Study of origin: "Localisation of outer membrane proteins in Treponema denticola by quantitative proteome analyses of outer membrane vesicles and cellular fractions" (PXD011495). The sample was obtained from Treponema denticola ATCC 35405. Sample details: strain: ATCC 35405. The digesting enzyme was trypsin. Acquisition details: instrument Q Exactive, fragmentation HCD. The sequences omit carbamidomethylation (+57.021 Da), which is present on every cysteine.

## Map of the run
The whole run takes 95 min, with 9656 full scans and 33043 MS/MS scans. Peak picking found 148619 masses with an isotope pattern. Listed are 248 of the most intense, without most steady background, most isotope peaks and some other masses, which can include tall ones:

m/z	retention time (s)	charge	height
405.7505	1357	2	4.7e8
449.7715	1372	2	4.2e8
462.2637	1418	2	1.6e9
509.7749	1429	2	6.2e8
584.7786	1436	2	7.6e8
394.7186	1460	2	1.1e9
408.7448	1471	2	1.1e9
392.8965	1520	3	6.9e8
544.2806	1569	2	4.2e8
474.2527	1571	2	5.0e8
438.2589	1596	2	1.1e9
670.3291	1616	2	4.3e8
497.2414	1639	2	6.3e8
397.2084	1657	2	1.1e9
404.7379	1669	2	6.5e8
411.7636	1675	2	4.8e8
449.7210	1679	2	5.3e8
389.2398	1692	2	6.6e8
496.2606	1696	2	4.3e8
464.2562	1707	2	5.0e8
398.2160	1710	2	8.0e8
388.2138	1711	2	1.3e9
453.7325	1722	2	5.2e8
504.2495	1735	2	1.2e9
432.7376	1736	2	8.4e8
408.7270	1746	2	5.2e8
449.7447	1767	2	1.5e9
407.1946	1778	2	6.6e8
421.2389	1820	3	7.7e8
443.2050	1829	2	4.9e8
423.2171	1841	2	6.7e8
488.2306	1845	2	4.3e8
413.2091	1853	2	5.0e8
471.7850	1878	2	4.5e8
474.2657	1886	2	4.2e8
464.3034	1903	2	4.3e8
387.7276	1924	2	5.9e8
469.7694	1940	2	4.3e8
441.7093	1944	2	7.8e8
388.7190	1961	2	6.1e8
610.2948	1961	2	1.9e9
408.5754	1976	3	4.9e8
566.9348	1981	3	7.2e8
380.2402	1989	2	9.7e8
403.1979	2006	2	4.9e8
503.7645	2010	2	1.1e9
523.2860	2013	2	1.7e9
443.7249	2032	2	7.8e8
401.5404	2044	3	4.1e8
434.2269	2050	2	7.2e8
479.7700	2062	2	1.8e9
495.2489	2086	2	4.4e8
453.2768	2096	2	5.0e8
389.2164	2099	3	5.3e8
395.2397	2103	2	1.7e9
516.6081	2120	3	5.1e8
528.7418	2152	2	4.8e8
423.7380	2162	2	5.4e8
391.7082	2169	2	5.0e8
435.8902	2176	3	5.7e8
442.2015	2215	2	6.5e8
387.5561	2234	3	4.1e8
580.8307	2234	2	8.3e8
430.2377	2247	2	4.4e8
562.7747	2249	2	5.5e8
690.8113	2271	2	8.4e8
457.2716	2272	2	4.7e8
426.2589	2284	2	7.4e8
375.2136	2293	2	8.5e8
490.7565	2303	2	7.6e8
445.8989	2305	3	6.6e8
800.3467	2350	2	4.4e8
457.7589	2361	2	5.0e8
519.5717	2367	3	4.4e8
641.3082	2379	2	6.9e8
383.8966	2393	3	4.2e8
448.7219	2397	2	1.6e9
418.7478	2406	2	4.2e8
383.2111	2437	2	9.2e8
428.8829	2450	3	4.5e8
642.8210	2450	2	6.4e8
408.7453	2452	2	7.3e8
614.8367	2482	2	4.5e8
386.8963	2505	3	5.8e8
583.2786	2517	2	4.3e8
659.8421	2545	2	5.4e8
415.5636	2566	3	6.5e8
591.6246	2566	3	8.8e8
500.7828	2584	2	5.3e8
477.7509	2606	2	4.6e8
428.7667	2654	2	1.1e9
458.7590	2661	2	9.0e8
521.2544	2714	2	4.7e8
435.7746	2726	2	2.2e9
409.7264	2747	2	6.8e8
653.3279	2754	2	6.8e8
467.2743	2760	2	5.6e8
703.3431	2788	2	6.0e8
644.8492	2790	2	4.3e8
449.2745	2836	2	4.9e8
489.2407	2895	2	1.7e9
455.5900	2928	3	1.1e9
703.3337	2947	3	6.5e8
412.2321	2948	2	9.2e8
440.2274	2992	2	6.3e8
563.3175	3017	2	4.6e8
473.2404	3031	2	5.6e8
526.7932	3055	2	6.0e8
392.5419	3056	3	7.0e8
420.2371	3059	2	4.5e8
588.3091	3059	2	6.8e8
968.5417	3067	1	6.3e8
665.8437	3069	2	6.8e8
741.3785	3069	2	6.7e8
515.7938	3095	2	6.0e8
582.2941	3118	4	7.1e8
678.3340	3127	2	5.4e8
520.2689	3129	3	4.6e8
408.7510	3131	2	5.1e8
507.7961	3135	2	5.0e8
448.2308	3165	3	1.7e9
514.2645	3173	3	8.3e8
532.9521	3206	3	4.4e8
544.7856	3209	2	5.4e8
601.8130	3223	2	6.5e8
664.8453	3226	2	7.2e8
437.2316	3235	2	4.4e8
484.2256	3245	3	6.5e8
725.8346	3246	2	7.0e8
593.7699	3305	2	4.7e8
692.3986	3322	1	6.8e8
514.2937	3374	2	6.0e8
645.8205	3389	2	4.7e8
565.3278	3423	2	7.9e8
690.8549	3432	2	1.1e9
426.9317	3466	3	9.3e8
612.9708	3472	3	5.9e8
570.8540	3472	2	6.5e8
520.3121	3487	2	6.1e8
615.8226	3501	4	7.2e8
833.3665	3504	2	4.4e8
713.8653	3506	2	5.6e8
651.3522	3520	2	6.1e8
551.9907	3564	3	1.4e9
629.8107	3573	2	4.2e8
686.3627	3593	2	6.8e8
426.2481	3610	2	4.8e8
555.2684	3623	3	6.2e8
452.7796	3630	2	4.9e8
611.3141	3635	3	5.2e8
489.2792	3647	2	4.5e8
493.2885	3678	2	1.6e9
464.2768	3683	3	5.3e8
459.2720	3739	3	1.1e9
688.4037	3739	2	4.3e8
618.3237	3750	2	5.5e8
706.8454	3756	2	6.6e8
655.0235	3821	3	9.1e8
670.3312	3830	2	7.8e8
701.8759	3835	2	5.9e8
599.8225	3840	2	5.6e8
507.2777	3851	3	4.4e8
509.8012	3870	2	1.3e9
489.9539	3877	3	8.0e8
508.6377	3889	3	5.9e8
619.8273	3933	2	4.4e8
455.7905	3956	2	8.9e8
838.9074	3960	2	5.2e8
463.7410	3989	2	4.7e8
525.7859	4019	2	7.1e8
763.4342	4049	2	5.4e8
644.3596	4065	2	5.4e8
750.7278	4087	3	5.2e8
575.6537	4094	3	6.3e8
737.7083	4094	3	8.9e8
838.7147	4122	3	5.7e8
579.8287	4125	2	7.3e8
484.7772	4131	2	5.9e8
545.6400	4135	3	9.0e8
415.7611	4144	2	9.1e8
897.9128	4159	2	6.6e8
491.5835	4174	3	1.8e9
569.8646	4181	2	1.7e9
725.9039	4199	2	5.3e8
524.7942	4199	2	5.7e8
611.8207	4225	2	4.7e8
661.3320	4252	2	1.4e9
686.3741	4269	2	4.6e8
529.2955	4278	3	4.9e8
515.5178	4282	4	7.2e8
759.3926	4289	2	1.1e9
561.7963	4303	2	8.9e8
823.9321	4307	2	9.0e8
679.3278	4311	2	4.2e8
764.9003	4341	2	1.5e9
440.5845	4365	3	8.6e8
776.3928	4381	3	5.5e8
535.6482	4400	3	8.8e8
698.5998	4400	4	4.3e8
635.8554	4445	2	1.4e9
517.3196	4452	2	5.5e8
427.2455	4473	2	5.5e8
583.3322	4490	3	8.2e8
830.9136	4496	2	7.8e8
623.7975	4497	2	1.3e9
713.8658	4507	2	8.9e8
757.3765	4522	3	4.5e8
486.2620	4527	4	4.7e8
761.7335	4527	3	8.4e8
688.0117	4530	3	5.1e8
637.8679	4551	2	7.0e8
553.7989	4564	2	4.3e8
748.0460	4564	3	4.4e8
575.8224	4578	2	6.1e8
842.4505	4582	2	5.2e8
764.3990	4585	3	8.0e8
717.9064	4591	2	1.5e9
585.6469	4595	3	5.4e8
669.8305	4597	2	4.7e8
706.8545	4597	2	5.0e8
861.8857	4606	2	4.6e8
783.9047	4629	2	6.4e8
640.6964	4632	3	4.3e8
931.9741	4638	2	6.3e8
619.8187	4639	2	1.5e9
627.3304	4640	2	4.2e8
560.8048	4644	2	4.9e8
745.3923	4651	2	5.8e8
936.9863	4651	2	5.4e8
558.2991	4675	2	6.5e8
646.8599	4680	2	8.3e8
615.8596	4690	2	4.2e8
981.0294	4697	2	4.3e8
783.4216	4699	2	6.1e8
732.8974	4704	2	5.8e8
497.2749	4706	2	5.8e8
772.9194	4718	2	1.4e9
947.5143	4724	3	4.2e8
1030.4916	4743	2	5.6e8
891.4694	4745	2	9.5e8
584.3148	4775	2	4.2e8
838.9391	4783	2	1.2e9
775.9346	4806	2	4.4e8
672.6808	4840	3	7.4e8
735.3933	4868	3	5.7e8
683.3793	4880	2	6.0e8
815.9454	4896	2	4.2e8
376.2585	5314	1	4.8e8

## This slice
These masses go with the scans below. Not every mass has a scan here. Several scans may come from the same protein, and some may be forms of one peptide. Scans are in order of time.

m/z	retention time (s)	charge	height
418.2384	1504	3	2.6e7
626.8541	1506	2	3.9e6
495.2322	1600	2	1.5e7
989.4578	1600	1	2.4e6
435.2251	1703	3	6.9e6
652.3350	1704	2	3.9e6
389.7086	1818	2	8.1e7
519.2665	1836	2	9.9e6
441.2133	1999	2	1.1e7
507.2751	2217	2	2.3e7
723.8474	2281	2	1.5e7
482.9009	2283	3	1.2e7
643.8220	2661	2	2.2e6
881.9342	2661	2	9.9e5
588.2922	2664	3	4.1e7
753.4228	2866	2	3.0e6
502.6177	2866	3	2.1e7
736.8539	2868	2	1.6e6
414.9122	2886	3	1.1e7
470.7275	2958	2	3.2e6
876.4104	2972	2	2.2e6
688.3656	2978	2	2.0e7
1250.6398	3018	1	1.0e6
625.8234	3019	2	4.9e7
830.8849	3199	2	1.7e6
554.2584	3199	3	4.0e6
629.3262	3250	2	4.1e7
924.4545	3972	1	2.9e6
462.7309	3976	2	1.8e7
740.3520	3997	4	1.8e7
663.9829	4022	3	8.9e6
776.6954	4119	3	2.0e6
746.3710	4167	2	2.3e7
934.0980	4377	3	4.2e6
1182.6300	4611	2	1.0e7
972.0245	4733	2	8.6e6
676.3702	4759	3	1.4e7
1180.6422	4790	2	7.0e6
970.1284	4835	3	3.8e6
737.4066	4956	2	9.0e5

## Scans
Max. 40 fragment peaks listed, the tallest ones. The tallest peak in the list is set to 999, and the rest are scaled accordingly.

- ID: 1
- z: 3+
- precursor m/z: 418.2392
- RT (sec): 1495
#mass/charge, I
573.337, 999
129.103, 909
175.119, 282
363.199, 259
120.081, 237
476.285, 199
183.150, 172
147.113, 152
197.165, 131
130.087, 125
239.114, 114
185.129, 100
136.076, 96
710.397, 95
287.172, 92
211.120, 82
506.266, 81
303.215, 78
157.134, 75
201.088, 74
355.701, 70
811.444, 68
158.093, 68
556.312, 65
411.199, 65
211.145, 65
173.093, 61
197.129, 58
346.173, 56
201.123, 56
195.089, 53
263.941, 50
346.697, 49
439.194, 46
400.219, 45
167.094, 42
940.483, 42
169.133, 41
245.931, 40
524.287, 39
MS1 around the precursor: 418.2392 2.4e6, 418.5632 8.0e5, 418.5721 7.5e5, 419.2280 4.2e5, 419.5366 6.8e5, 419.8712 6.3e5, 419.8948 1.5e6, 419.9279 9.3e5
Identified fragments: y1 175.119, y3 363.199, y4 476.285, y5 573.337, y5++ 287.172, y6 710.397, y6++ 355.701, y7 811.444, y8 940.483, y9++ 506.266, y1-NH3 158.093, y3-NH3 346.173, y5-NH3 556.312, y6-H2O++ 346.697, internal IA-CO 157.134, internal AE-CO 173.093, internal PI-CO 183.150, internal IA 185.129, internal AE 201.088, internal TH-CO 211.120, internal PI 211.145, internal TH 239.114, internal AETH 439.194
Best match: KIAETHPITSR (confident, 99%)

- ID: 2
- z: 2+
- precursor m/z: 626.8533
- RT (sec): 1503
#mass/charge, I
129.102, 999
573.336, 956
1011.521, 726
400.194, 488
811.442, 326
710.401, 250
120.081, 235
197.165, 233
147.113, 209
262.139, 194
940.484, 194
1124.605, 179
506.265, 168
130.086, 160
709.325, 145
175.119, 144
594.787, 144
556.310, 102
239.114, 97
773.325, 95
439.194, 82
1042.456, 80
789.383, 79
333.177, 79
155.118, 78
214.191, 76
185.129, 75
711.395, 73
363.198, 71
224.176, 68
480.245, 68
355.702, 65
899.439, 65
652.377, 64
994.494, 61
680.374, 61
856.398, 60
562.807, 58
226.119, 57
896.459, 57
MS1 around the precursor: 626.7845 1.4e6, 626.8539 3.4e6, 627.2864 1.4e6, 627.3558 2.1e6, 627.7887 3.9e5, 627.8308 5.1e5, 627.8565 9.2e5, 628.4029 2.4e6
Same neutral mass as scan 1, in a different charge state and at about the same time. Recurring here: that scan's y1, y3, y5, y6, y6++, y7, y8 and y9++.
Identified fragments: y1 175.119, y3 363.198, y5 573.336, y6 710.401, y6++ 355.702, y7 811.442, y8 940.484, y9 1011.521, y9++ 506.265, y10 1124.605, y10++ 562.807, b6 680.374, y5-NH3 556.310, y9-NH3 994.494, b2-H2O 224.176, a2 214.191, a6 652.377, internal IA 185.129, internal TH 239.114, internal AETH 439.194
Best match: KIAETHPITSR (confident, 99%)

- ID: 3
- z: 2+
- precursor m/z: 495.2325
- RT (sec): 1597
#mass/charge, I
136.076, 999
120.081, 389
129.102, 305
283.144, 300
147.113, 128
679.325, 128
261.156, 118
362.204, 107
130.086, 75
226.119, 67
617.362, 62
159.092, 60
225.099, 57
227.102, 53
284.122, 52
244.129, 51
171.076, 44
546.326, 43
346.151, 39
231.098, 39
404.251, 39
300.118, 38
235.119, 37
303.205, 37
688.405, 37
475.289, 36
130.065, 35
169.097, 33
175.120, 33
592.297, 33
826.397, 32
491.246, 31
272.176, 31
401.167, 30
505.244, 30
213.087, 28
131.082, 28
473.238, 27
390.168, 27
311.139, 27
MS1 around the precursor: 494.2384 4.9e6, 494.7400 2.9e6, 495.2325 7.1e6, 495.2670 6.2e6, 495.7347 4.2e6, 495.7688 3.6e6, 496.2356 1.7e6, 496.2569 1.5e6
Identified fragments: y1 147.113, y2 261.156, y3 362.204, y4 491.246, y5 592.297, y6 679.325, y7 826.397, b2 311.139, y1-H2O 129.102, y1-NH3 130.086, y2-NH3 244.129, y4-H2O 473.238, a2 283.144, internal TE-H2O 213.087, internal TE 231.098, imm. F 120.081, imm. Y 136.076
Best match: YFSTETNK (confident, 99%)

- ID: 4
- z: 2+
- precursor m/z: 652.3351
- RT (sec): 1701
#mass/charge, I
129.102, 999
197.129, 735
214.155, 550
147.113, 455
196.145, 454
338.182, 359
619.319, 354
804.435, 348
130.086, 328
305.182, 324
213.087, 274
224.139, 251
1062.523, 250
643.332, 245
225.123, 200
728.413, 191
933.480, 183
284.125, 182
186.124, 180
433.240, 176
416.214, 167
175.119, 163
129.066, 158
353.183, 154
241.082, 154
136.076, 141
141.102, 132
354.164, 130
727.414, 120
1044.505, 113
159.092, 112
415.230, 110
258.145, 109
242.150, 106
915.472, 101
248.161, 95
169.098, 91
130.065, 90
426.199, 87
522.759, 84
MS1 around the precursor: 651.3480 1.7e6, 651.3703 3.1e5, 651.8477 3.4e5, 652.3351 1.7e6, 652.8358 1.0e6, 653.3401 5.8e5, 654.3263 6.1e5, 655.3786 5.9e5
Identified fragments: y1 147.113, y2 248.161, y3 305.182, y4 433.240, y5 619.319, y7 804.435, y8 933.480, y9 1062.523, b2 242.150, y1-H2O 129.102, y1-NH3 130.086, y4-H2O 415.230, y4-NH3 416.214, y8-H2O 915.472, y9-H2O 1044.505, y9-H2O++ 522.759, b2-H2O 224.139, b2-NH3 225.123, b3-H2O 353.183, b3-NH3 354.164, a2 214.155, precursor-H2O++ 643.332, internal GK 186.124, imm. W 159.092
Best match: QLEEGKWQGTK (confident, 99%)

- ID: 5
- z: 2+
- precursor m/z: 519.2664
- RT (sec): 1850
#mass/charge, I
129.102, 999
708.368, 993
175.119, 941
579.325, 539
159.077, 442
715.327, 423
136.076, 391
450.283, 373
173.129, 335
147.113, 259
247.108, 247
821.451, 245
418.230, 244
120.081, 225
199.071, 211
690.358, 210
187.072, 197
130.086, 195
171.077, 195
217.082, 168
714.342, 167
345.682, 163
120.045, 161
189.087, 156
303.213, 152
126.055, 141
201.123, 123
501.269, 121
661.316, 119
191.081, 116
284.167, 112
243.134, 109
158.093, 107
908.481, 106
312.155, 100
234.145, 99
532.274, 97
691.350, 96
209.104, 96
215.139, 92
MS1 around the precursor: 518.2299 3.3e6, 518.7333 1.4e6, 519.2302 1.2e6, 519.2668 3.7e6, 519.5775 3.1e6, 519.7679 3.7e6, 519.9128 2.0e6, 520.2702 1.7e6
Identified fragments: y1 175.119, y2 303.213, y3 450.283, y4 579.325, y5 708.368, y6 821.451, y7 908.481, b2 217.082, y1-NH3 158.093, y5-H2O 690.358, y5-H2O++ 345.682, b2-H2O 199.071, b3-H2O 312.155, a2 189.087, internal SI-CO 173.129, internal SI 201.123, internal IE-CO 215.139, internal IE 243.134, imm. F 120.081
Best match: ESIEEFKR (confident, 99%)

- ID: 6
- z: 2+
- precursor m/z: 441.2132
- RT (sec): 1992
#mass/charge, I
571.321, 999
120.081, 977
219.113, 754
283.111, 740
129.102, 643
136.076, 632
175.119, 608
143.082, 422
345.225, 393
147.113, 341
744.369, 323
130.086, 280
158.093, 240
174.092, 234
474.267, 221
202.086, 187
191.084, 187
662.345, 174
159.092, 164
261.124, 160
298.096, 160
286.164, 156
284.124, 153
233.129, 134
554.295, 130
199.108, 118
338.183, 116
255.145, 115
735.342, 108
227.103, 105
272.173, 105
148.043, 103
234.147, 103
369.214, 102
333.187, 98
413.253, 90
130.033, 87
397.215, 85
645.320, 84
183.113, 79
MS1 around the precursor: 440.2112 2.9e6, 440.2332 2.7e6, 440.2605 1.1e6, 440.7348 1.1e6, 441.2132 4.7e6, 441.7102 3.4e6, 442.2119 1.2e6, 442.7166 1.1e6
Identified fragments: y1 175.119, y3 345.225, y4 474.267, y5 571.321, y5++ 286.164, y1-NH3 158.093, y5-NH3 554.295, a2 283.111, internal PEG 284.124, imm. Y 136.076
Best match: M[Oxidation]YPEGLR (confident, 99%)

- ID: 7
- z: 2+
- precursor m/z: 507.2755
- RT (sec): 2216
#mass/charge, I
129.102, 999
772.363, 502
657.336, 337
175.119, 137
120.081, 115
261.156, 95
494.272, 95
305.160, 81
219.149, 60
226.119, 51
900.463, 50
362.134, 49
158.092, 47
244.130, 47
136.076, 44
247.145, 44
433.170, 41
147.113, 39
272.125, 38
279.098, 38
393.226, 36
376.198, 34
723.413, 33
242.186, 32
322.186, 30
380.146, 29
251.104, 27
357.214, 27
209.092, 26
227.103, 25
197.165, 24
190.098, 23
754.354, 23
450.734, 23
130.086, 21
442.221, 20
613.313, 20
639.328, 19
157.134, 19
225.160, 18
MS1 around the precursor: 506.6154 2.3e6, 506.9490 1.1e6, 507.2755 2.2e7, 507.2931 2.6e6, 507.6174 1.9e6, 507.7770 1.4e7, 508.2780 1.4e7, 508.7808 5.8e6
Identified fragments: y1 175.119, y2 322.186, y3 393.226, y4 494.272, y5 657.336, y6 772.363, y7 900.463, y7++ 450.734, b2 242.186, b3 357.214, y1-NH3 158.092, y2-NH3 305.160, y3-NH3 376.198, y5-H2O 639.328, y6-H2O 754.354, y7-NH3++ 442.221, b2-NH3 225.160, internal KD 244.130, internal DY-CO 251.104, internal DY 279.098, internal DYT-H2O 362.134, internal DYT 380.146, imm. F 120.081, imm. Y 136.076
Best match: LKDYTAFR (confident, 99%)

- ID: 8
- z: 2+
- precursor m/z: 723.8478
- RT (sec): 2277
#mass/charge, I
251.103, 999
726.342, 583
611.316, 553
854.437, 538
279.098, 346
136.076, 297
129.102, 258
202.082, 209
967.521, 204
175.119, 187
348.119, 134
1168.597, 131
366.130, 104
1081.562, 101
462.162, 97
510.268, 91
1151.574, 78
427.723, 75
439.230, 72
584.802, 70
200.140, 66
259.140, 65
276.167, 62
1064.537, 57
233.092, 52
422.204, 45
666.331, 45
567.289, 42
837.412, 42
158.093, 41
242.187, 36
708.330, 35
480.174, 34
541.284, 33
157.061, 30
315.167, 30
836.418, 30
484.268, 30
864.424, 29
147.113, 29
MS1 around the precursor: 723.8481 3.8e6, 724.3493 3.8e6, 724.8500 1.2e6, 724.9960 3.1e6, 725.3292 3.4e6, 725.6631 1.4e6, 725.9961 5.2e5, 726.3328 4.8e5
Identified fragments: y1 175.119, y2 276.167, y3 439.230, y4 510.268, y5 611.316, y6 726.342, y7 854.437, y7++ 427.723, y8 967.521, y8++ 484.268, y9 1081.562, y9++ 541.284, y10 1168.597, y10++ 584.802, y11++ 666.331, b2 279.098, b3 366.130, b4 480.174, y1-NH3 158.093, y2-NH3 259.140, y3-NH3 422.204, y6-H2O 708.330, y7-NH3 837.412, y9-NH3 1064.537, y10-NH3 1151.574, b3-H2O 348.119, b4-H2O 462.162, a2 251.103, internal SN 202.082, internal LK 242.187, internal SNL 315.167, imm. Y 136.076
Best match: DYSNLKDTAYTR (confident, 99%)

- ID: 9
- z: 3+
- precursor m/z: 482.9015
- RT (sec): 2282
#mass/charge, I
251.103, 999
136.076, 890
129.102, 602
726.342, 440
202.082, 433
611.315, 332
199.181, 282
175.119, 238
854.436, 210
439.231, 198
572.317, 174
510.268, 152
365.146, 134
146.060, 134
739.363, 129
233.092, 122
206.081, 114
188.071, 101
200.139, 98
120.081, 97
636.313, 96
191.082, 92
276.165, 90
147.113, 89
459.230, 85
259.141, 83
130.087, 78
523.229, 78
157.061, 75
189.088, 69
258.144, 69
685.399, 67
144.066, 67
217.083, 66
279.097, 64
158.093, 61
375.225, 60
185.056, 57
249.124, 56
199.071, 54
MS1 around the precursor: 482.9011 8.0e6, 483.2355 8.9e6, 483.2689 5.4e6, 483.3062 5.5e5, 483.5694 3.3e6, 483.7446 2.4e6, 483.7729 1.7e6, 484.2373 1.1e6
The same neutral mass as scan 8, at another charge and at about the same time. Shared peaks include scan 8's b2, y1, y2, y3, y4, y5, y6 and y7.
Identified fragments: y1 175.119, y2 276.165, y3 439.231, y4 510.268, y5 611.315, y6 726.342, y7 854.436, b2 279.097, y1-NH3 158.093, y2-NH3 259.141, a2 251.103, internal DT-CO 189.088, internal DT-H2O 199.071, internal SN 202.082, internal DT 217.083, internal YSN 365.146, imm. Y 136.076
Best match: DYSNLKDTAYTR (confident, 99%)

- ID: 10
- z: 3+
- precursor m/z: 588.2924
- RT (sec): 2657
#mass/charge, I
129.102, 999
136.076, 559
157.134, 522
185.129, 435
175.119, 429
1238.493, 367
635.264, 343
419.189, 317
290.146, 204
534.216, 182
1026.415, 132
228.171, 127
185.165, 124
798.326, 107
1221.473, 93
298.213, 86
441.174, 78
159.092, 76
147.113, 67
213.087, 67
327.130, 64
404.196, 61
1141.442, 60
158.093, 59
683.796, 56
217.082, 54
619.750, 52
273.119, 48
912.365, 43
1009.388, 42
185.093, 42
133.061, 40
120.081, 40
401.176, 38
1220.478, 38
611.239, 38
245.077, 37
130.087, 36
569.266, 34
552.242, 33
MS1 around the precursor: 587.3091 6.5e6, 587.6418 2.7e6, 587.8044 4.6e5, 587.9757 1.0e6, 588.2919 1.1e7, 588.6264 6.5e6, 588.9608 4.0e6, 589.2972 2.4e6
Identified fragments: y1 175.119, y2 290.146, y3 419.189, y4 534.216, y5 635.264, y6 798.326, y7 912.365, y8 1026.415, y9 1141.442, y10 1238.493, y10++ 619.750, y11++ 683.796, b2 185.129, b3 298.213, y1-NH3 158.093, y2-NH3 273.119, y3-H2O 401.176, y8-NH3 1009.388, y10-H2O 1220.478, y10-NH3 1221.473, y10-NH3++ 611.239, a2 157.134, internal PD-CO 185.093, internal PD 213.087, internal TD 217.082, internal VK 228.171, internal DE 245.077, internal PDN 327.130, internal PDNN 441.174, imm. Y 136.076
Best match: LAIVKPDNNYTDEDR (confident, 99%)

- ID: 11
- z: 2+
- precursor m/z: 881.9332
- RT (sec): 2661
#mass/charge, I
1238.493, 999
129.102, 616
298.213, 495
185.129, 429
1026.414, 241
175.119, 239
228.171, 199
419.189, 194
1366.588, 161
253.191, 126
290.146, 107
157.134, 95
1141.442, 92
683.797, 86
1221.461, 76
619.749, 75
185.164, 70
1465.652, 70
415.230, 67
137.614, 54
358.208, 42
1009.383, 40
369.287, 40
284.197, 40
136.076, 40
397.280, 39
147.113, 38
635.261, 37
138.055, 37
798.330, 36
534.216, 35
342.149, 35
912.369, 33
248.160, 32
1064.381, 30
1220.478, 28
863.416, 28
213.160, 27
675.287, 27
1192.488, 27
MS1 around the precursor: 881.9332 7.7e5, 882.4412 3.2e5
Same neutral mass as scan 10, in a different charge state and at about the same time. Recurring here: scan 10's y5, y6, y7, y8, y9, y10, y10++ and y11++.
Identified fragments: y1 175.119, y2 290.146, y3 419.189, y4 534.216, y5 635.261, y6 798.330, y7 912.369, y8 1026.414, y9 1141.442, y10 1238.493, y10++ 619.749, y11 1366.588, y11++ 683.797, y12 1465.652, b2 185.129, b3 298.213, b4 397.280, y8-NH3 1009.383, y10-H2O 1220.478, y10-NH3 1221.461, y11-NH3++ 675.287, a2 157.134, a4 369.287, internal IV-CO 185.164, internal IV 213.160, internal VK 228.171, internal AIV 284.197, imm. Y 136.076
Best match: LAIVKPDNNYTDEDR (confident, 99%)

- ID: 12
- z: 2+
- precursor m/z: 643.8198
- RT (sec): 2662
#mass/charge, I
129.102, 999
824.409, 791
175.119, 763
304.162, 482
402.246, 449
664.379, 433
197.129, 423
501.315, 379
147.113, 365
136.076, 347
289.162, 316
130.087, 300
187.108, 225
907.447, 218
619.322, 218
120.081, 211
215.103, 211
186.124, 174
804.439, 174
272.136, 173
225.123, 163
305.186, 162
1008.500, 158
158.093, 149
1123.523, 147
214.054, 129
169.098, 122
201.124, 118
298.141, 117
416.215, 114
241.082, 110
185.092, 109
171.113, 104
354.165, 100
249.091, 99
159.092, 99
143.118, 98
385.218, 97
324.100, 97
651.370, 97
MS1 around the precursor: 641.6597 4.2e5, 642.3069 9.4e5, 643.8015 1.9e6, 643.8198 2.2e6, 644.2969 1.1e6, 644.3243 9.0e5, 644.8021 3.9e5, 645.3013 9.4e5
Relative to scan 4, the neutral mass is about 17.03 Da lighter. Shared peaks include that scan's y1, y3, y5 and y7. Moved by the same mass: scan 4's b2 to 225.123.
Identified fragments: y1 147.113, y3 305.186, y5 619.322, y7 804.439, b2 225.123, b3 354.165, y1-H2O 129.102, y1-NH3 130.087, y4-NH3 416.215, b10-NH3 1123.523, a2 197.129, imm. W 159.092
Best match: [Gln->pyro-Glu]-QLEEGKWQGTK (fairly confident, 90%)
Further peaks fit a co-eluting peptide: VDTM[Oxidation]CYVLNR (2+), giving y1 175.119, b2 215.103, y2 289.162, y3 402.246, y4 501.315, y5 664.379, y6 824.409

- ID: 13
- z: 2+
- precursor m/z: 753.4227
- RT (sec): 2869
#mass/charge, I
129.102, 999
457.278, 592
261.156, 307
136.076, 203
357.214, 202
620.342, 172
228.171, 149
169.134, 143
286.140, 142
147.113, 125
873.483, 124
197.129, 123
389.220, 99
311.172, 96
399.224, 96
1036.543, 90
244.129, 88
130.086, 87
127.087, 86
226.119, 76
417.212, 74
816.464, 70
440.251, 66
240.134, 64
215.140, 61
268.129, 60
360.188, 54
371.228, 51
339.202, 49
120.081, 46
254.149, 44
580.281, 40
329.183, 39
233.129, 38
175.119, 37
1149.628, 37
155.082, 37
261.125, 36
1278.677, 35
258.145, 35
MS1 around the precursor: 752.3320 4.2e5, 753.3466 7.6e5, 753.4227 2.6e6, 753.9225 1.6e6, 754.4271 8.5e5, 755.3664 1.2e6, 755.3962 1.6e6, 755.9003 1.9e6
Identified fragments: y1 147.113, y2 261.156, y4 457.278, y5 620.342, y7 816.464, y8 873.483, y9 1036.543, y10 1149.628, y11 1278.677, b2 228.171, b3 357.214, y1-H2O 129.102, y1-NH3 130.086, y2-NH3 244.129, y4-NH3 440.251, b3-H2O 339.202, internal GP-CO 127.087, internal GP 155.082, internal PV-CO 169.134, internal PV 197.129, internal YP-CO 233.129, internal KE-H2O 240.134, internal GPV 254.149, internal KE 258.145, internal YP 261.125, internal PVN 311.172, internal KEI 371.228, internal YGPV 417.212, imm. Y 136.076
Best match: VKEIYGPVYPVNK (confident, 99%)

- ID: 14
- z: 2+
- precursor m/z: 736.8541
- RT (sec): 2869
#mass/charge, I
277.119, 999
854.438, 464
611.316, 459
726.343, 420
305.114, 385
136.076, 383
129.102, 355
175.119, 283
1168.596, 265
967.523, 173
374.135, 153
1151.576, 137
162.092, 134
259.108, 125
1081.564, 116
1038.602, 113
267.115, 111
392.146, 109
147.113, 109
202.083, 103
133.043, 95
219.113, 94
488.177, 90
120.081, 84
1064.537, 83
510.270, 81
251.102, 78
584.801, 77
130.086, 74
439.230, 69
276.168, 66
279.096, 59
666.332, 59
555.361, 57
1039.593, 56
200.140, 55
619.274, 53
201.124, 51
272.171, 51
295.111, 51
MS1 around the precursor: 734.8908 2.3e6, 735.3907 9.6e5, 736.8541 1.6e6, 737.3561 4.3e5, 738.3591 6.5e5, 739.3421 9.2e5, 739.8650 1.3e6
Compared with scan 9, this peptide measures about 26.01 Da heavier. Shared peaks include that scan's y1, y2, y3, y4, y5, y6 and y7. Shifted by that mass: scan 9's b2 to 305.114.
Identified fragments: y1 175.119, y2 276.168, y3 439.230, y4 510.270, y5 611.316, y6 726.343, y7 854.438, y8 967.523, y9 1081.564, y10 1168.596, y10++ 584.801, y11++ 666.332, b2 305.114, b3 392.146, b5 619.274, y9-NH3 1064.537, y10-NH3 1151.576, b3-H2O 374.135, b4-H2O 488.177, a2 277.119, internal SN 202.083, internal YS 251.102, imm. Y 136.076
Best match: [Delta:H(2)C(2)]-DYSNLKDTAYTR (fairly confident, 90%)

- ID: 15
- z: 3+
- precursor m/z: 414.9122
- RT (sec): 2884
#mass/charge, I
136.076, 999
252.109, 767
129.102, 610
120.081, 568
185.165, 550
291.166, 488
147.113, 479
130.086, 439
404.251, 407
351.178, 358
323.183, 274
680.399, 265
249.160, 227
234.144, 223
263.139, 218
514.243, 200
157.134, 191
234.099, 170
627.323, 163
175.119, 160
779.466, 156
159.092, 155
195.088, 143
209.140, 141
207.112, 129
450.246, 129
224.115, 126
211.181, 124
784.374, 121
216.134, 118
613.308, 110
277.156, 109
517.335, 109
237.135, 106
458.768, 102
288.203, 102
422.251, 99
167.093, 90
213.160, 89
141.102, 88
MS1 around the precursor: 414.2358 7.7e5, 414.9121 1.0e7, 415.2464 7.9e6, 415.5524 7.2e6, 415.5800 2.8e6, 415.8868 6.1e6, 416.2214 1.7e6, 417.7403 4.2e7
Identified fragments: y1 147.113, y2 234.144, y3 291.166, y4 404.251, y5 517.335, y6 680.399, y7 779.466, y8++ 458.768, b2 213.160, y1-H2O 129.102, y1-NH3 130.086, y2-H2O 216.134, a2 185.165, internal GH-CO 167.093, internal GH 195.088, internal HV-CO 209.140, internal HV 237.135, internal YI-CO 249.160, internal GGH 252.109, internal VY 263.139, internal YI 277.156, internal VGGH 351.178, imm. Y 136.076
Best match: IVGGHVYIIGSK (confident, 99%)

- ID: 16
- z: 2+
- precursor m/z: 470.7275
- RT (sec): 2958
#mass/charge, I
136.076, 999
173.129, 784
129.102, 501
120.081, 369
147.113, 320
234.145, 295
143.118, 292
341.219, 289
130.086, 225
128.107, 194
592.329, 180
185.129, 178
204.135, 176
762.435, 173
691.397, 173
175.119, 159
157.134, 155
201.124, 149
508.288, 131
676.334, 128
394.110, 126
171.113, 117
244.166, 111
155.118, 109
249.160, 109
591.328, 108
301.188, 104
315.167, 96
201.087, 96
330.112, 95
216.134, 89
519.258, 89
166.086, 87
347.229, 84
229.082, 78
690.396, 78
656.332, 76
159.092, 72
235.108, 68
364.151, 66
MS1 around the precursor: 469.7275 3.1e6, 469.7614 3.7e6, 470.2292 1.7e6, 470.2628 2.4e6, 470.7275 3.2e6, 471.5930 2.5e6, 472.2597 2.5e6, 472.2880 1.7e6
Identified fragments: y1 147.113, y2 234.145, y3 347.229, b2 201.124, y1-H2O 129.102, y1-NH3 130.086, y2-H2O 216.134, y6-CH4SO 676.334, a2 173.129, internal M[Oxidation]DM 394.110
Best match: SIM[Oxidation]DMISK (tentative, 55%); SIMDM[Oxidation]ISK (tentative, 40%)

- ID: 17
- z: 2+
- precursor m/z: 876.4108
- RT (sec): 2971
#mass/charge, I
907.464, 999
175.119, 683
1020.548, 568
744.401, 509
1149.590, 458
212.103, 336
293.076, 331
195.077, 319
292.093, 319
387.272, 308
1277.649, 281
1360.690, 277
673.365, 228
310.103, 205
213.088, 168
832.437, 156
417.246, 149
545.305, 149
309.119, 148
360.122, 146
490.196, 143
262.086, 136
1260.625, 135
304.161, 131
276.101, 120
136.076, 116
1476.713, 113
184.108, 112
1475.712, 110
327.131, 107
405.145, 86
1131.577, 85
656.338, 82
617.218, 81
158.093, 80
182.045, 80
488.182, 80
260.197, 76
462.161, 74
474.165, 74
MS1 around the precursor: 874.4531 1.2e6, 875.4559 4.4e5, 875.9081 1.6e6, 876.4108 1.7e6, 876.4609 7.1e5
Identified fragments: y1 175.119, y2 304.161, y3 417.246, y4 545.305, y5 673.365, y6 744.401, y7 907.464, y8 1020.548, y9 1149.590, y10 1277.649, b2 212.103, b3 327.131, b4 474.165, y1-NH3 158.093, y5-NH3 656.338, y9-H2O 1131.577, y10-NH3 1260.625, y11-CH4SO 1360.690, y12-CH4SO 1475.712, b2-NH3 195.077, b3-H2O 309.119, b3-NH3 310.103, a2 184.108, internal PD 213.088, internal M[Oxidation]Q 276.101, internal PDM[Oxidation] 360.122, internal M[Oxidation]QE 405.145, internal PDM[Oxidation]Q 488.182, imm. Y 136.076, y12-CH4SO M+1 1476.713
Best match: NPDM[Oxidation]QEIYAQQLER picked at isotope +1 (confident, 99%)

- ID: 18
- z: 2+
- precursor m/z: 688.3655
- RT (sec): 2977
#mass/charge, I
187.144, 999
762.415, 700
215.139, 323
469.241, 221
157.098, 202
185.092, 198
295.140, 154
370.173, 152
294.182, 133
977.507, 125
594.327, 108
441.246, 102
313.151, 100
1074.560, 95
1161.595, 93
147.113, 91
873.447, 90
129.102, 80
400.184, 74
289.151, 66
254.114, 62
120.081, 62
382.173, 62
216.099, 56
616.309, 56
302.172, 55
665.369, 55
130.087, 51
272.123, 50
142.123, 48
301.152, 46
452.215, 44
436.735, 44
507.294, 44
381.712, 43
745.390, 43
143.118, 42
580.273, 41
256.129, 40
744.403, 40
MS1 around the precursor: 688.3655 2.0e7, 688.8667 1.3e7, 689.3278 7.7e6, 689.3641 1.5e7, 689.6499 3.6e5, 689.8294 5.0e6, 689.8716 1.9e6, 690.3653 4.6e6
Identified fragments: y1 147.113, y2 294.182, y4 507.294, y5 594.327, y6 665.369, y7 762.415, y7++ 381.712, y9 977.507, y10 1074.560, y11 1161.595, b2 215.139, b3 302.172, y1-H2O 129.102, y1-NH3 130.087, y7-H2O 744.403, y7-NH3 745.390, y8-NH3 873.447, y8-H2O++ 436.735, a2 187.144, internal SP-CO 157.098, internal SP 185.092, internal SQ 216.099, internal SPS-H2O 254.114, internal PAS 256.129, internal SPS 272.123, internal PSQ-H2O 295.140, internal SNV 301.152, internal PSQ 313.151, internal PASN 370.173, internal SPSQ 400.184, internal PASNV 469.241, internal PASNVF 616.309, imm. F 120.081
Best match: TISPSQPASNVFK (confident, 99%)

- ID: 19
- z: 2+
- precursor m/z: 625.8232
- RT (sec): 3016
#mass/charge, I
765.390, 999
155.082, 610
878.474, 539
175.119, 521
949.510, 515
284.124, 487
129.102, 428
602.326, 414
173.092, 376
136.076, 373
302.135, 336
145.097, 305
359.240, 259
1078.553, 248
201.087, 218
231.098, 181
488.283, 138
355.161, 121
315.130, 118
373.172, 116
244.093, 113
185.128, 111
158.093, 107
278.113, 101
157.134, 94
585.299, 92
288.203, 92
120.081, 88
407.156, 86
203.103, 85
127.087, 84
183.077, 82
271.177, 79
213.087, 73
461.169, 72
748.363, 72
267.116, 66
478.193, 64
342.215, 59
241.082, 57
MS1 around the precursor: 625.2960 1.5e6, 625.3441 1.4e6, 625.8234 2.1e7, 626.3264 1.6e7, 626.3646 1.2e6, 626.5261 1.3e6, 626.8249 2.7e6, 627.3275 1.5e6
Identified fragments: y1 175.119, y2 288.203, y3 359.240, y4 488.283, y5 602.326, y6 765.390, y7 878.474, y8 949.510, y9 1078.553, b2 173.092, b3 302.135, b4 373.172, y1-NH3 158.093, y2-NH3 271.177, y3-NH3 342.215, y5-NH3 585.299, y6-NH3 748.363, b2-H2O 155.082, b3-H2O 284.124, b4-H2O 355.161, a2 145.097, internal AL-CO 157.134, internal EA-H2O 183.077, internal AL 185.128, internal EA 201.087, internal TE-CO 203.103, internal TE-H2O 213.087, internal TE 231.098, internal NE 244.093, internal YN 278.113, internal NEA 315.130, internal YNE 407.156, internal YNEA 478.193, imm. Y 136.076
Best match: ATEALYNEALR (confident, 99%)

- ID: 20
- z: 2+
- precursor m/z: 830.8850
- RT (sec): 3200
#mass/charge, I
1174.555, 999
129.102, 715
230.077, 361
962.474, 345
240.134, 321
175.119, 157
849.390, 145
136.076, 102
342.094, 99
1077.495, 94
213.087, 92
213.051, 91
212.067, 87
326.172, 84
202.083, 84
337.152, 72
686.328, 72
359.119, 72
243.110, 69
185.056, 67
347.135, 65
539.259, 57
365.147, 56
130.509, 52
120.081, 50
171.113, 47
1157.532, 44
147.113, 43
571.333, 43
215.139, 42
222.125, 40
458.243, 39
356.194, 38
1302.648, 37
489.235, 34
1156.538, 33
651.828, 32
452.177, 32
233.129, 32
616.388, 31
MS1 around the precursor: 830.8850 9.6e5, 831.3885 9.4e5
Identified fragments: y1 175.119, y4 539.259, y5 686.328, y6 849.390, y7 962.474, y8 1077.495, y9 1174.555, y10 1302.648, y10++ 651.828, b2 230.077, b3 359.119, y9-H2O 1156.538, y9-NH3 1157.532, b2-H2O 212.067, b2-NH3 213.051, b3-NH3 342.094, a2 202.083, internal PD 213.087, internal PDI 326.172, internal SNY-H2O 347.135, internal SNY 365.147, internal PDIY 489.235, imm. F 120.081, imm. Y 136.076
Best match: DNEKPDIYFSNYR (confident, 99%)

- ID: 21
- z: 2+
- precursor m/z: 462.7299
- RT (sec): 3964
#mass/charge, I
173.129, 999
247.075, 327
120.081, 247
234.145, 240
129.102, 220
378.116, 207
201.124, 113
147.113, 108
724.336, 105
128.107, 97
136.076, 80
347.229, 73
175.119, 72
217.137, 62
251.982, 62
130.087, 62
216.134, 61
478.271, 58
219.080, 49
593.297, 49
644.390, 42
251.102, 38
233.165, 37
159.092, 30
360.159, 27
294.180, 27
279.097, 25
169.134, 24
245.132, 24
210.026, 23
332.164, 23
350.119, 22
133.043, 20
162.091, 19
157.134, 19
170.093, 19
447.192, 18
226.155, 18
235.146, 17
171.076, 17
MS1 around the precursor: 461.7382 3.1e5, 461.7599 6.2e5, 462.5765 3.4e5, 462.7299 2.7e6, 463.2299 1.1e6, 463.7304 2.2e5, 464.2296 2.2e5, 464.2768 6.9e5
Identified fragments: y1 147.113, y2 234.145, y3 347.229, y4 478.271, y5 593.297, y6 724.336, b2 201.124, b3 332.164, b4 447.192, y1-H2O 129.102, y1-NH3 130.087, y2-H2O 216.134, a2 173.129, internal IM-CO 217.137, internal MD-CO 219.080, internal IM 245.132, internal MD 247.075, internal IMD 360.159, internal MDM 378.116
Best match: SIMDMISK (confident, 99%)

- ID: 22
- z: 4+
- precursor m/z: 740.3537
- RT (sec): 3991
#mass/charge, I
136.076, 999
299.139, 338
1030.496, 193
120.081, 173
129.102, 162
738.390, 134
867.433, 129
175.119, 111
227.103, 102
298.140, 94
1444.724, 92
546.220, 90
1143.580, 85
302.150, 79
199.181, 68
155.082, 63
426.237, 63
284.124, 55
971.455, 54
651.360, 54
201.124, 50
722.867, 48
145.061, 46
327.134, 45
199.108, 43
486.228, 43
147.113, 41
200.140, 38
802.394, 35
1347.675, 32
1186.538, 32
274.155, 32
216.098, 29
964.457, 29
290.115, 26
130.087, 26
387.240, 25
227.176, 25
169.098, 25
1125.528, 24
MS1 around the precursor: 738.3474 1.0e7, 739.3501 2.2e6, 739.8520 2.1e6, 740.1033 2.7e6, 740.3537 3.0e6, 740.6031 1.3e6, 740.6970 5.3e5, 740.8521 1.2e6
Identified fragments: y1 175.119, y5 651.360, y6 738.390, y7 867.433, y8 1030.496, y9 1143.580, y11 1347.675, y12 1444.724, y12++ 722.867, b2 327.134, a2 299.139, internal SG 145.061, internal PG 155.082, internal AP 169.098, internal PE-CO 199.108, internal AK 200.140, internal SGA 216.098, internal PE 227.103, internal PAD 284.124, internal APE 298.140, internal PGF 302.150, internal PEAK 426.237, internal PADFD 546.220, imm. F 120.081, imm. Y 136.076
Best match: YYSGAPEAKPADFDPGFLYESGQYKR picked at isotope +2 (fairly confident, 90%)

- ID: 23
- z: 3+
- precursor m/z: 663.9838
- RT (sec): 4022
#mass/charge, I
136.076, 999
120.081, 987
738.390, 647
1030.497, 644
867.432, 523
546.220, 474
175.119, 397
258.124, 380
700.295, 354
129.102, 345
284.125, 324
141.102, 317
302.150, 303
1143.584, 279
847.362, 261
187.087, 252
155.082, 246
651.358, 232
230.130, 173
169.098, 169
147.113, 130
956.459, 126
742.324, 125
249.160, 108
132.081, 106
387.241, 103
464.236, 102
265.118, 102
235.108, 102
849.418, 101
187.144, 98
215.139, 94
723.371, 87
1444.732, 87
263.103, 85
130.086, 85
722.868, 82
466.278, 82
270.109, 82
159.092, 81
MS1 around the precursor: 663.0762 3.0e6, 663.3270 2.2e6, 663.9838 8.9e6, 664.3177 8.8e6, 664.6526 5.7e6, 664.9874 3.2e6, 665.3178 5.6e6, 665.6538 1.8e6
Identified fragments: y1 175.119, y3 466.278, y5 651.358, y6 738.390, y7 867.432, y8 1030.497, y9 1143.584, y12 1444.732, y12++ 722.868, b2 169.098, b3 284.125, b5 546.220, b7 700.295, b8 847.362, y7-H2O 849.418, a2 141.102, internal PG 155.082, internal DF-CO 235.108, internal DF 263.103, internal DPG 270.109, internal PGF 302.150, imm. F 120.081, imm. Y 136.076, y12++ M+1 723.371
Best match: PADFDPGFLYESGQYKR (confident, 99%)

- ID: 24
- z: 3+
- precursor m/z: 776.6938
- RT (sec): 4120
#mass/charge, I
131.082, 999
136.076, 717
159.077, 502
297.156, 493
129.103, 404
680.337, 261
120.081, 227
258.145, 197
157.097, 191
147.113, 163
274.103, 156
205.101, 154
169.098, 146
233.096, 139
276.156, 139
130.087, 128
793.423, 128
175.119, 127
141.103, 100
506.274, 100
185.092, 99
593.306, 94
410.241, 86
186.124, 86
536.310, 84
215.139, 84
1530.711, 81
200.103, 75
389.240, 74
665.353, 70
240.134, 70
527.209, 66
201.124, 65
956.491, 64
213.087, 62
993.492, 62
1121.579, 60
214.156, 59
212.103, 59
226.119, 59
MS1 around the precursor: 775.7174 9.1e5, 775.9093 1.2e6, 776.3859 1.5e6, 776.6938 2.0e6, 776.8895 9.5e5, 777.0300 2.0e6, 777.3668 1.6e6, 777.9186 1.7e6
Identified fragments: y1 147.113, y2 276.156, y3 389.240, y4 536.310, y5 665.353, y8 993.492, y9 1121.579, y12 1530.711, b2 159.077, b3 274.103, y1-H2O 129.103, y1-NH3 130.087, y2-H2O 258.145, a2 131.082, internal PA-CO 141.103, internal PA 169.098, internal DP-CO 185.092, internal AQ 200.103, internal DP 213.087, internal PAQ 297.156, internal PAQI 410.241, imm. F 120.081, imm. Y 136.076
Best match: SADDPAQIYMDKNDVEFIEK (confident, 99%)

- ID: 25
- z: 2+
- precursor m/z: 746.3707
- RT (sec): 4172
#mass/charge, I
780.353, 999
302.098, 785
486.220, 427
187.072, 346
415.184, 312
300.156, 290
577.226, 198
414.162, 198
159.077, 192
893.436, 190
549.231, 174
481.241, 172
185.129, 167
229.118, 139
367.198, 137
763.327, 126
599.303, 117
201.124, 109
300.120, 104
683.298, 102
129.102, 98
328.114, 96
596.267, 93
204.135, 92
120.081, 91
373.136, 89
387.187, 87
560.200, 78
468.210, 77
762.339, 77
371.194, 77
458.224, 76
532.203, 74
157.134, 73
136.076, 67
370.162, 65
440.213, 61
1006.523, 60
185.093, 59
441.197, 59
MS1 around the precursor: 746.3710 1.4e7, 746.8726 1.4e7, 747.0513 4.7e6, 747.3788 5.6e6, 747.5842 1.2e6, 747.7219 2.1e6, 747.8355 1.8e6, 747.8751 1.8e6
Identified fragments: y2 204.135, y3 367.198, y4 481.241, y5 596.267, y6 683.298, y7 780.353, y8 893.436, y9 1006.523, b2 187.072, b3 302.098, b4 415.184, b5 486.220, b6 599.303, y1-H2O 129.102, y7-H2O 762.339, y7-NH3 763.327, b5-H2O 468.210, a2 159.077, a4 387.187, a5 458.224, internal LA-CO 157.134, internal PS 185.093, internal LA 185.129, internal DL-CO 201.124, internal DL 229.118, internal PSD 300.120, internal ADL 300.156, internal ADLA 371.194, internal PSDN 414.162, internal PSDNY 577.226, imm. Y 136.076
Best match: DADLALIPSDNYGK (confident, 99%)

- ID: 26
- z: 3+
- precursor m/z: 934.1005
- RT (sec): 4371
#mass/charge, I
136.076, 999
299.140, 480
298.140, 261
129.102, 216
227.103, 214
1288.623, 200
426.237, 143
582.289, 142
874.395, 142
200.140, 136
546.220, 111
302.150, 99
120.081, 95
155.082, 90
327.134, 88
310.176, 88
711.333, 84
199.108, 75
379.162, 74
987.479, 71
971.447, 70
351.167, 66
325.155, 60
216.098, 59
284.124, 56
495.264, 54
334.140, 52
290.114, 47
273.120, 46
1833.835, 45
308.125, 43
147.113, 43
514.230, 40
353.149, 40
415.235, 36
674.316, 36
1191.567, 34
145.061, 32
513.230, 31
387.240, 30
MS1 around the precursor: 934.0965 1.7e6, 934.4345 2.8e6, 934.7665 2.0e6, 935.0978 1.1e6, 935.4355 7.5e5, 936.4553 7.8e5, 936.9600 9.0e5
Identified fragments: y1 147.113, y2 310.176, y5 582.289, y6 711.333, y7 874.395, y8 987.479, y10 1191.567, y11 1288.623, y16 1833.835, b2 327.134, y1-H2O 129.102, a2 299.140, internal SG 145.061, internal PG 155.082, internal PE-CO 199.108, internal AK 200.140, internal SGA 216.098, internal PE 227.103, internal SGQ 273.120, internal PAD 284.124, internal YSG-H2O 290.114, internal APE 298.140, internal PGF 302.150, internal YSG 308.125, internal ADF 334.140, internal YSGA 379.162, internal PGFL 415.235, internal PEAK 426.237, internal PADFD 546.220, imm. F 120.081, imm. Y 136.076
Best match: YYSGAPEAKPADFDPGFLYESGQYK (fairly confident, 90%)

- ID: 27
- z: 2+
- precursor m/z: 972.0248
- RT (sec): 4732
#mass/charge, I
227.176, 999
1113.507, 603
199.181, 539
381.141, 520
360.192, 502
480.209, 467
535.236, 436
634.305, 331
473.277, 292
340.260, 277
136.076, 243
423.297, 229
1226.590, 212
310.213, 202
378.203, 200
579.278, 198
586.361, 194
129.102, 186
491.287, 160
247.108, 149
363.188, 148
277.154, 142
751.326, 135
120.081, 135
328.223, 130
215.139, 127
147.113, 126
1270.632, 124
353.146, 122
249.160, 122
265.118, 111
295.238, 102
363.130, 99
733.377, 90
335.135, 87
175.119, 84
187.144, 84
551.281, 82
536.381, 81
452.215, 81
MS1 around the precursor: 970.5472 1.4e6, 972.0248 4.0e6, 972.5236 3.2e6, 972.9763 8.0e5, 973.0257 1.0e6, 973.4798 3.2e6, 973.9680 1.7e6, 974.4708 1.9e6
Identified fragments: none made
Best match: unknown

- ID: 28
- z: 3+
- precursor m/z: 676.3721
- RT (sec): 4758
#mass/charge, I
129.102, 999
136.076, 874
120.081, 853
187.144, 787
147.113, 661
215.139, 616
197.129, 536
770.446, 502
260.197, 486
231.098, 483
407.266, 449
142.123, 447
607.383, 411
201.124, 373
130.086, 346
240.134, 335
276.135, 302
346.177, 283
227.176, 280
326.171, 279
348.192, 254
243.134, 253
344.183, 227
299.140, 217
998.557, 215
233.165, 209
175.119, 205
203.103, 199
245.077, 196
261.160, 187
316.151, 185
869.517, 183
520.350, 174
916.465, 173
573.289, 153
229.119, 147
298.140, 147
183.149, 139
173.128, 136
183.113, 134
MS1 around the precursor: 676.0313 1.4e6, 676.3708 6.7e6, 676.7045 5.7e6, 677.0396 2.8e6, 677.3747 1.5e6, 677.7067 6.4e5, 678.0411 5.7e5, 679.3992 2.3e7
Identified fragments: y1 147.113, y2 260.197, y3 407.266, y4 520.350, y5 607.383, y6 770.446, y7 869.517, y8 998.557, b2 215.139, b3 344.183, b8 916.465, y1-H2O 129.102, y1-NH3 130.086, b2-H2O 197.129, b3-H2O 326.171, a2 187.144, internal SI-CO 173.128, internal SI-H2O 183.113, internal SI 201.124, internal TE-CO 203.103, internal EV 229.119, internal TE 231.098, internal LF-CO 233.165, internal EL 243.134, internal LF 261.160, internal DSI-H2O 298.140, internal DSI 316.151, internal SLF 348.192, imm. F 120.081, imm. Y 136.076
Best match: ITELEKDSIEVYSLFLK (confident, 99%)

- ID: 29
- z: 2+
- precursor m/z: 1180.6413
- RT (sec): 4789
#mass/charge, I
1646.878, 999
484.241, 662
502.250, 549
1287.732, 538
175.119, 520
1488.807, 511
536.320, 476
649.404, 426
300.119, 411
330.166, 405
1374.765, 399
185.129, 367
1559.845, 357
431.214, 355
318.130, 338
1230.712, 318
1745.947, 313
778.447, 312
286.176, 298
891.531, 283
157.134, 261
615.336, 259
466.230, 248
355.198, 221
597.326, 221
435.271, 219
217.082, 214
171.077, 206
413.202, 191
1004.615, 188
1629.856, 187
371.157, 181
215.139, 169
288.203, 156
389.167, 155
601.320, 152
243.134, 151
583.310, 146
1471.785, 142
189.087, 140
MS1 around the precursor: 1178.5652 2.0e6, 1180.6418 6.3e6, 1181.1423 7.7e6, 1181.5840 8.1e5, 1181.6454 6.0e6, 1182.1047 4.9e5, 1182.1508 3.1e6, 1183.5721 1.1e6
Identified fragments: y1 175.119, y2 288.203, y3 435.271, y4 536.320, y5 649.404, y6 778.447, y7 891.531, y8 1004.615, y10 1230.712, y11 1287.732, y12 1374.765, y13 1488.807, y14 1559.845, y15 1646.878, y16 1745.947, b2 185.129, b3 286.176, b5 502.250, b6 615.336, y13-NH3 1471.785, y15-NH3 1629.856, b4-H2O 355.198, b5-H2O 484.241, b6-H2O 597.326, a2 157.134, internal TS-H2O 171.077, internal TS 189.087, internal IT 215.139, internal SE 217.082, internal EL 243.134, internal TSE-H2O 300.119, internal TSE 318.130, internal SEL 330.166, internal SGPE 371.157, internal ITSE 431.214
Best match: AITSELVSANSGPEIIEITFIR (confident, 99%)

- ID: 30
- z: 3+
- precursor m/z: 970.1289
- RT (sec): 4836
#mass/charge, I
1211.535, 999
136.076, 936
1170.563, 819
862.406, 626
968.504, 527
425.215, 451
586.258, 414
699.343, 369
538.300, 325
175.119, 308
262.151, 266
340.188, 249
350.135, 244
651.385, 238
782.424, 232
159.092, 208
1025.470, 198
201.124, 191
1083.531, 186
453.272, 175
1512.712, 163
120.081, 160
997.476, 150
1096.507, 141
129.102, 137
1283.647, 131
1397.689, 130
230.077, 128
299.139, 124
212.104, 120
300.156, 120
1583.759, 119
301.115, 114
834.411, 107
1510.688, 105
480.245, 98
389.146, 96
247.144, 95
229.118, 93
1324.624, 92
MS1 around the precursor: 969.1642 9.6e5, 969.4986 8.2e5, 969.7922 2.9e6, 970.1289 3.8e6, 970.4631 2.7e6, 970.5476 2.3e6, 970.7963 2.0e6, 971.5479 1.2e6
Identified fragments: y1 175.119, y2 262.151, y3 425.215, y4 538.300, y5 651.385, y6 782.424, y7 968.504, y8 1083.531, y9 1170.563, y10 1283.647, y11 1397.689, y12 1512.712, y13 1583.759, b5 586.258, b6 699.343, b7 862.406, b8 1025.470, b9 1096.507, b10 1211.535, b11 1324.624, b13 1510.688, a7 834.411, a8 997.476, internal IS 201.124, internal DI 229.118, internal ND 230.077, internal ADI 300.156, internal ADN 301.115, internal YAD 350.135, internal SDW 389.146, imm. Y 136.076, imm. W 159.092
Best match: AERNDIYYADIADNISDWMLLYSR picked at isotope +1 (confident, 99%)

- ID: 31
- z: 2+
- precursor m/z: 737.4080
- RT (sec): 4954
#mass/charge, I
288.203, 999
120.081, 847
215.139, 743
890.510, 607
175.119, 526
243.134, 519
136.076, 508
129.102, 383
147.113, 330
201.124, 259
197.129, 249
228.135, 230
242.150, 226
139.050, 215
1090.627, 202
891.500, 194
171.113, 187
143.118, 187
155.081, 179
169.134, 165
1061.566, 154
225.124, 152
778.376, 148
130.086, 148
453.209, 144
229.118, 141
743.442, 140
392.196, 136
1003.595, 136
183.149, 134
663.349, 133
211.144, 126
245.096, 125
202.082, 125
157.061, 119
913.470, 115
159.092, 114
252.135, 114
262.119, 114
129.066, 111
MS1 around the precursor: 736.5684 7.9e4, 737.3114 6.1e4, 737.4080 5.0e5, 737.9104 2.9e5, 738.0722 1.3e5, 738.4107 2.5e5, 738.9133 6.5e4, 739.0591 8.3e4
Identified fragments: y1 175.119, y2 288.203, y6 743.442, y7 890.510, y8 1003.595, y9 1090.627, b2 157.061, b2-H2O 139.050, b3-H2O 252.135, b5-H2O 453.209, a2 129.066, a3 242.150, internal GI-CO 143.118, internal GI 171.113, internal SI 201.124, internal NS 202.082, internal IN 228.135, internal ID 229.118, internal FN 262.119, imm. F 120.081
Best match: [Acetyl]-GGINSIFNLIDIR (tentative, 50%)

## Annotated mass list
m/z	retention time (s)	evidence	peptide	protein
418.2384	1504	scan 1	KIAETHPITSR	ABC transporter, permease protein, putative (Q73LL2)
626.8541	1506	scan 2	KIAETHPITSR	ABC transporter, permease protein, putative (Q73LL2)
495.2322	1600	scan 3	YFSTETNK	Lipoprotein (Q73PJ6)
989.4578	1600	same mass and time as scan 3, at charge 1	YFSTETNK	Lipoprotein (Q73PJ6)
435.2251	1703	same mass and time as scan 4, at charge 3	QLEEGKWQGTK	ABC transporter, permease protein, putative (Q73LL2)
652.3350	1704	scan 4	QLEEGKWQGTK	ABC transporter, permease protein, putative (Q73LL2)
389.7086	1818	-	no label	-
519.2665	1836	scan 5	ESIEEFKR	Hydrolase, haloacid dehalogenase-like family (Q73KC4)
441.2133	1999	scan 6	M[Oxidation]YPEGLR	Lipoprotein (Q73PJ6)
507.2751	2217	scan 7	LKDYTAFR	Lipoprotein (Q73PJ6)
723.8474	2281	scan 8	DYSNLKDTAYTR	Lipoprotein (Q73PJ6)
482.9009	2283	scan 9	DYSNLKDTAYTR	Lipoprotein (Q73PJ6)
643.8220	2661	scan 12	[Gln->pyro-Glu]-QLEEGKWQGTK	ABC transporter, permease protein, putative (Q73LL2)
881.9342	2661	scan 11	LAIVKPDNNYTDEDR	Lipoprotein (Q73PJ6)
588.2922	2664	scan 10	LAIVKPDNNYTDEDR	Lipoprotein (Q73PJ6)
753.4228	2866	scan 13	VKEIYGPVYPVNK	Lipoprotein (Q73PJ6)
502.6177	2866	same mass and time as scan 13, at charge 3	VKEIYGPVYPVNK	Lipoprotein (Q73PJ6)
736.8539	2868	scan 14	[Delta:H(2)C(2)]-DYSNLKDTAYTR	Lipoprotein (Q73PJ6)
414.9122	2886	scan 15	IVGGHVYIIGSK	ABC transporter, permease protein, putative (Q73LL2)
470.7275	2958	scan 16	SIM[Oxidation]DMISK (site uncertain)	Lipoprotein (Q73PJ6)
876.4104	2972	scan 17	NPDM[Oxidation]QEIYAQQLER picked at isotope +1	ABC transporter, permease protein, putative (Q73LL2)
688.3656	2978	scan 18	TISPSQPASNVFK	ABC transporter, permease protein, putative (Q73LL2)
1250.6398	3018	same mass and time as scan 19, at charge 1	ATEALYNEALR	Lipoprotein (Q73PJ6)
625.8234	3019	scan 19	ATEALYNEALR	Lipoprotein (Q73PJ6)
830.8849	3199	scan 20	DNEKPDIYFSNYR	Hydrolase, haloacid dehalogenase-like family (Q73KC4)
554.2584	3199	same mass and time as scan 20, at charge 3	DNEKPDIYFSNYR	Hydrolase, haloacid dehalogenase-like family (Q73KC4)
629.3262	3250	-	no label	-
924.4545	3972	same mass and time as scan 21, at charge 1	SIMDMISK	Lipoprotein (Q73PJ6)
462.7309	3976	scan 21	SIMDMISK	Lipoprotein (Q73PJ6)
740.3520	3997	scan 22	YYSGAPEAKPADFDPGFLYESGQYKR picked at isotope +2	Lipoprotein (Q73PJ6)
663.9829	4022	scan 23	PADFDPGFLYESGQYKR	Lipoprotein (Q73PJ6)
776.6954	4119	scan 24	SADDPAQIYMDKNDVEFIEK	ABC transporter, permease protein, putative (Q73LL2)
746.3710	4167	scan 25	DADLALIPSDNYGK	Lipoprotein (Q73PJ6)
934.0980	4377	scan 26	YYSGAPEAKPADFDPGFLYESGQYK	Lipoprotein (Q73PJ6)
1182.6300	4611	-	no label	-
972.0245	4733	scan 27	no label	-
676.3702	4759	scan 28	ITELEKDSIEVYSLFLK	ABC transporter, permease protein, putative (Q73LL2)
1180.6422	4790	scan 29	AITSELVSANSGPEIIEITFIR	Lipoprotein (Q73PJ6)
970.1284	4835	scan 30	AERNDIYYADIADNISDWMLLYSR picked at isotope +1	Lipoprotein (Q73PJ6)
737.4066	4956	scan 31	[Acetyl]-GGINSIFNLIDIR (uncertain)	Lipoprotein (Q73PJ6), if the peptide is right

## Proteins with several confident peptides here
- Scans 1, 2, 4, 12, 15, 17, 18, 24 and 28: 7 peptides of ABC transporter, permease protein, putative (TDE_1850, Q73LL2). These scans cover residues 53-64, 70-89, 214-255 and 260-283 of its 444 residues.
- Scans 3, 6, 7, 8, 9, 10, 11, 13, 14, 16, 19, 21, 22, 23, 25, 26, 29 and 30: 14 peptides of Lipoprotein (TDE_0803, Q73PJ6). These scans cover residues 67-98, 105-111, 123-145, 247-254, 286-300, 304-325, 339-365, 410-417 and 426-451 of its 492 residues. Scan 31 may belong here too.
- Scans 5 and 20: 2 peptides of Hydrolase, haloacid dehalogenase-like family (TDE_2294, Q73KC4). These scans cover residues 108-115 and 214-226 of its 233 residues.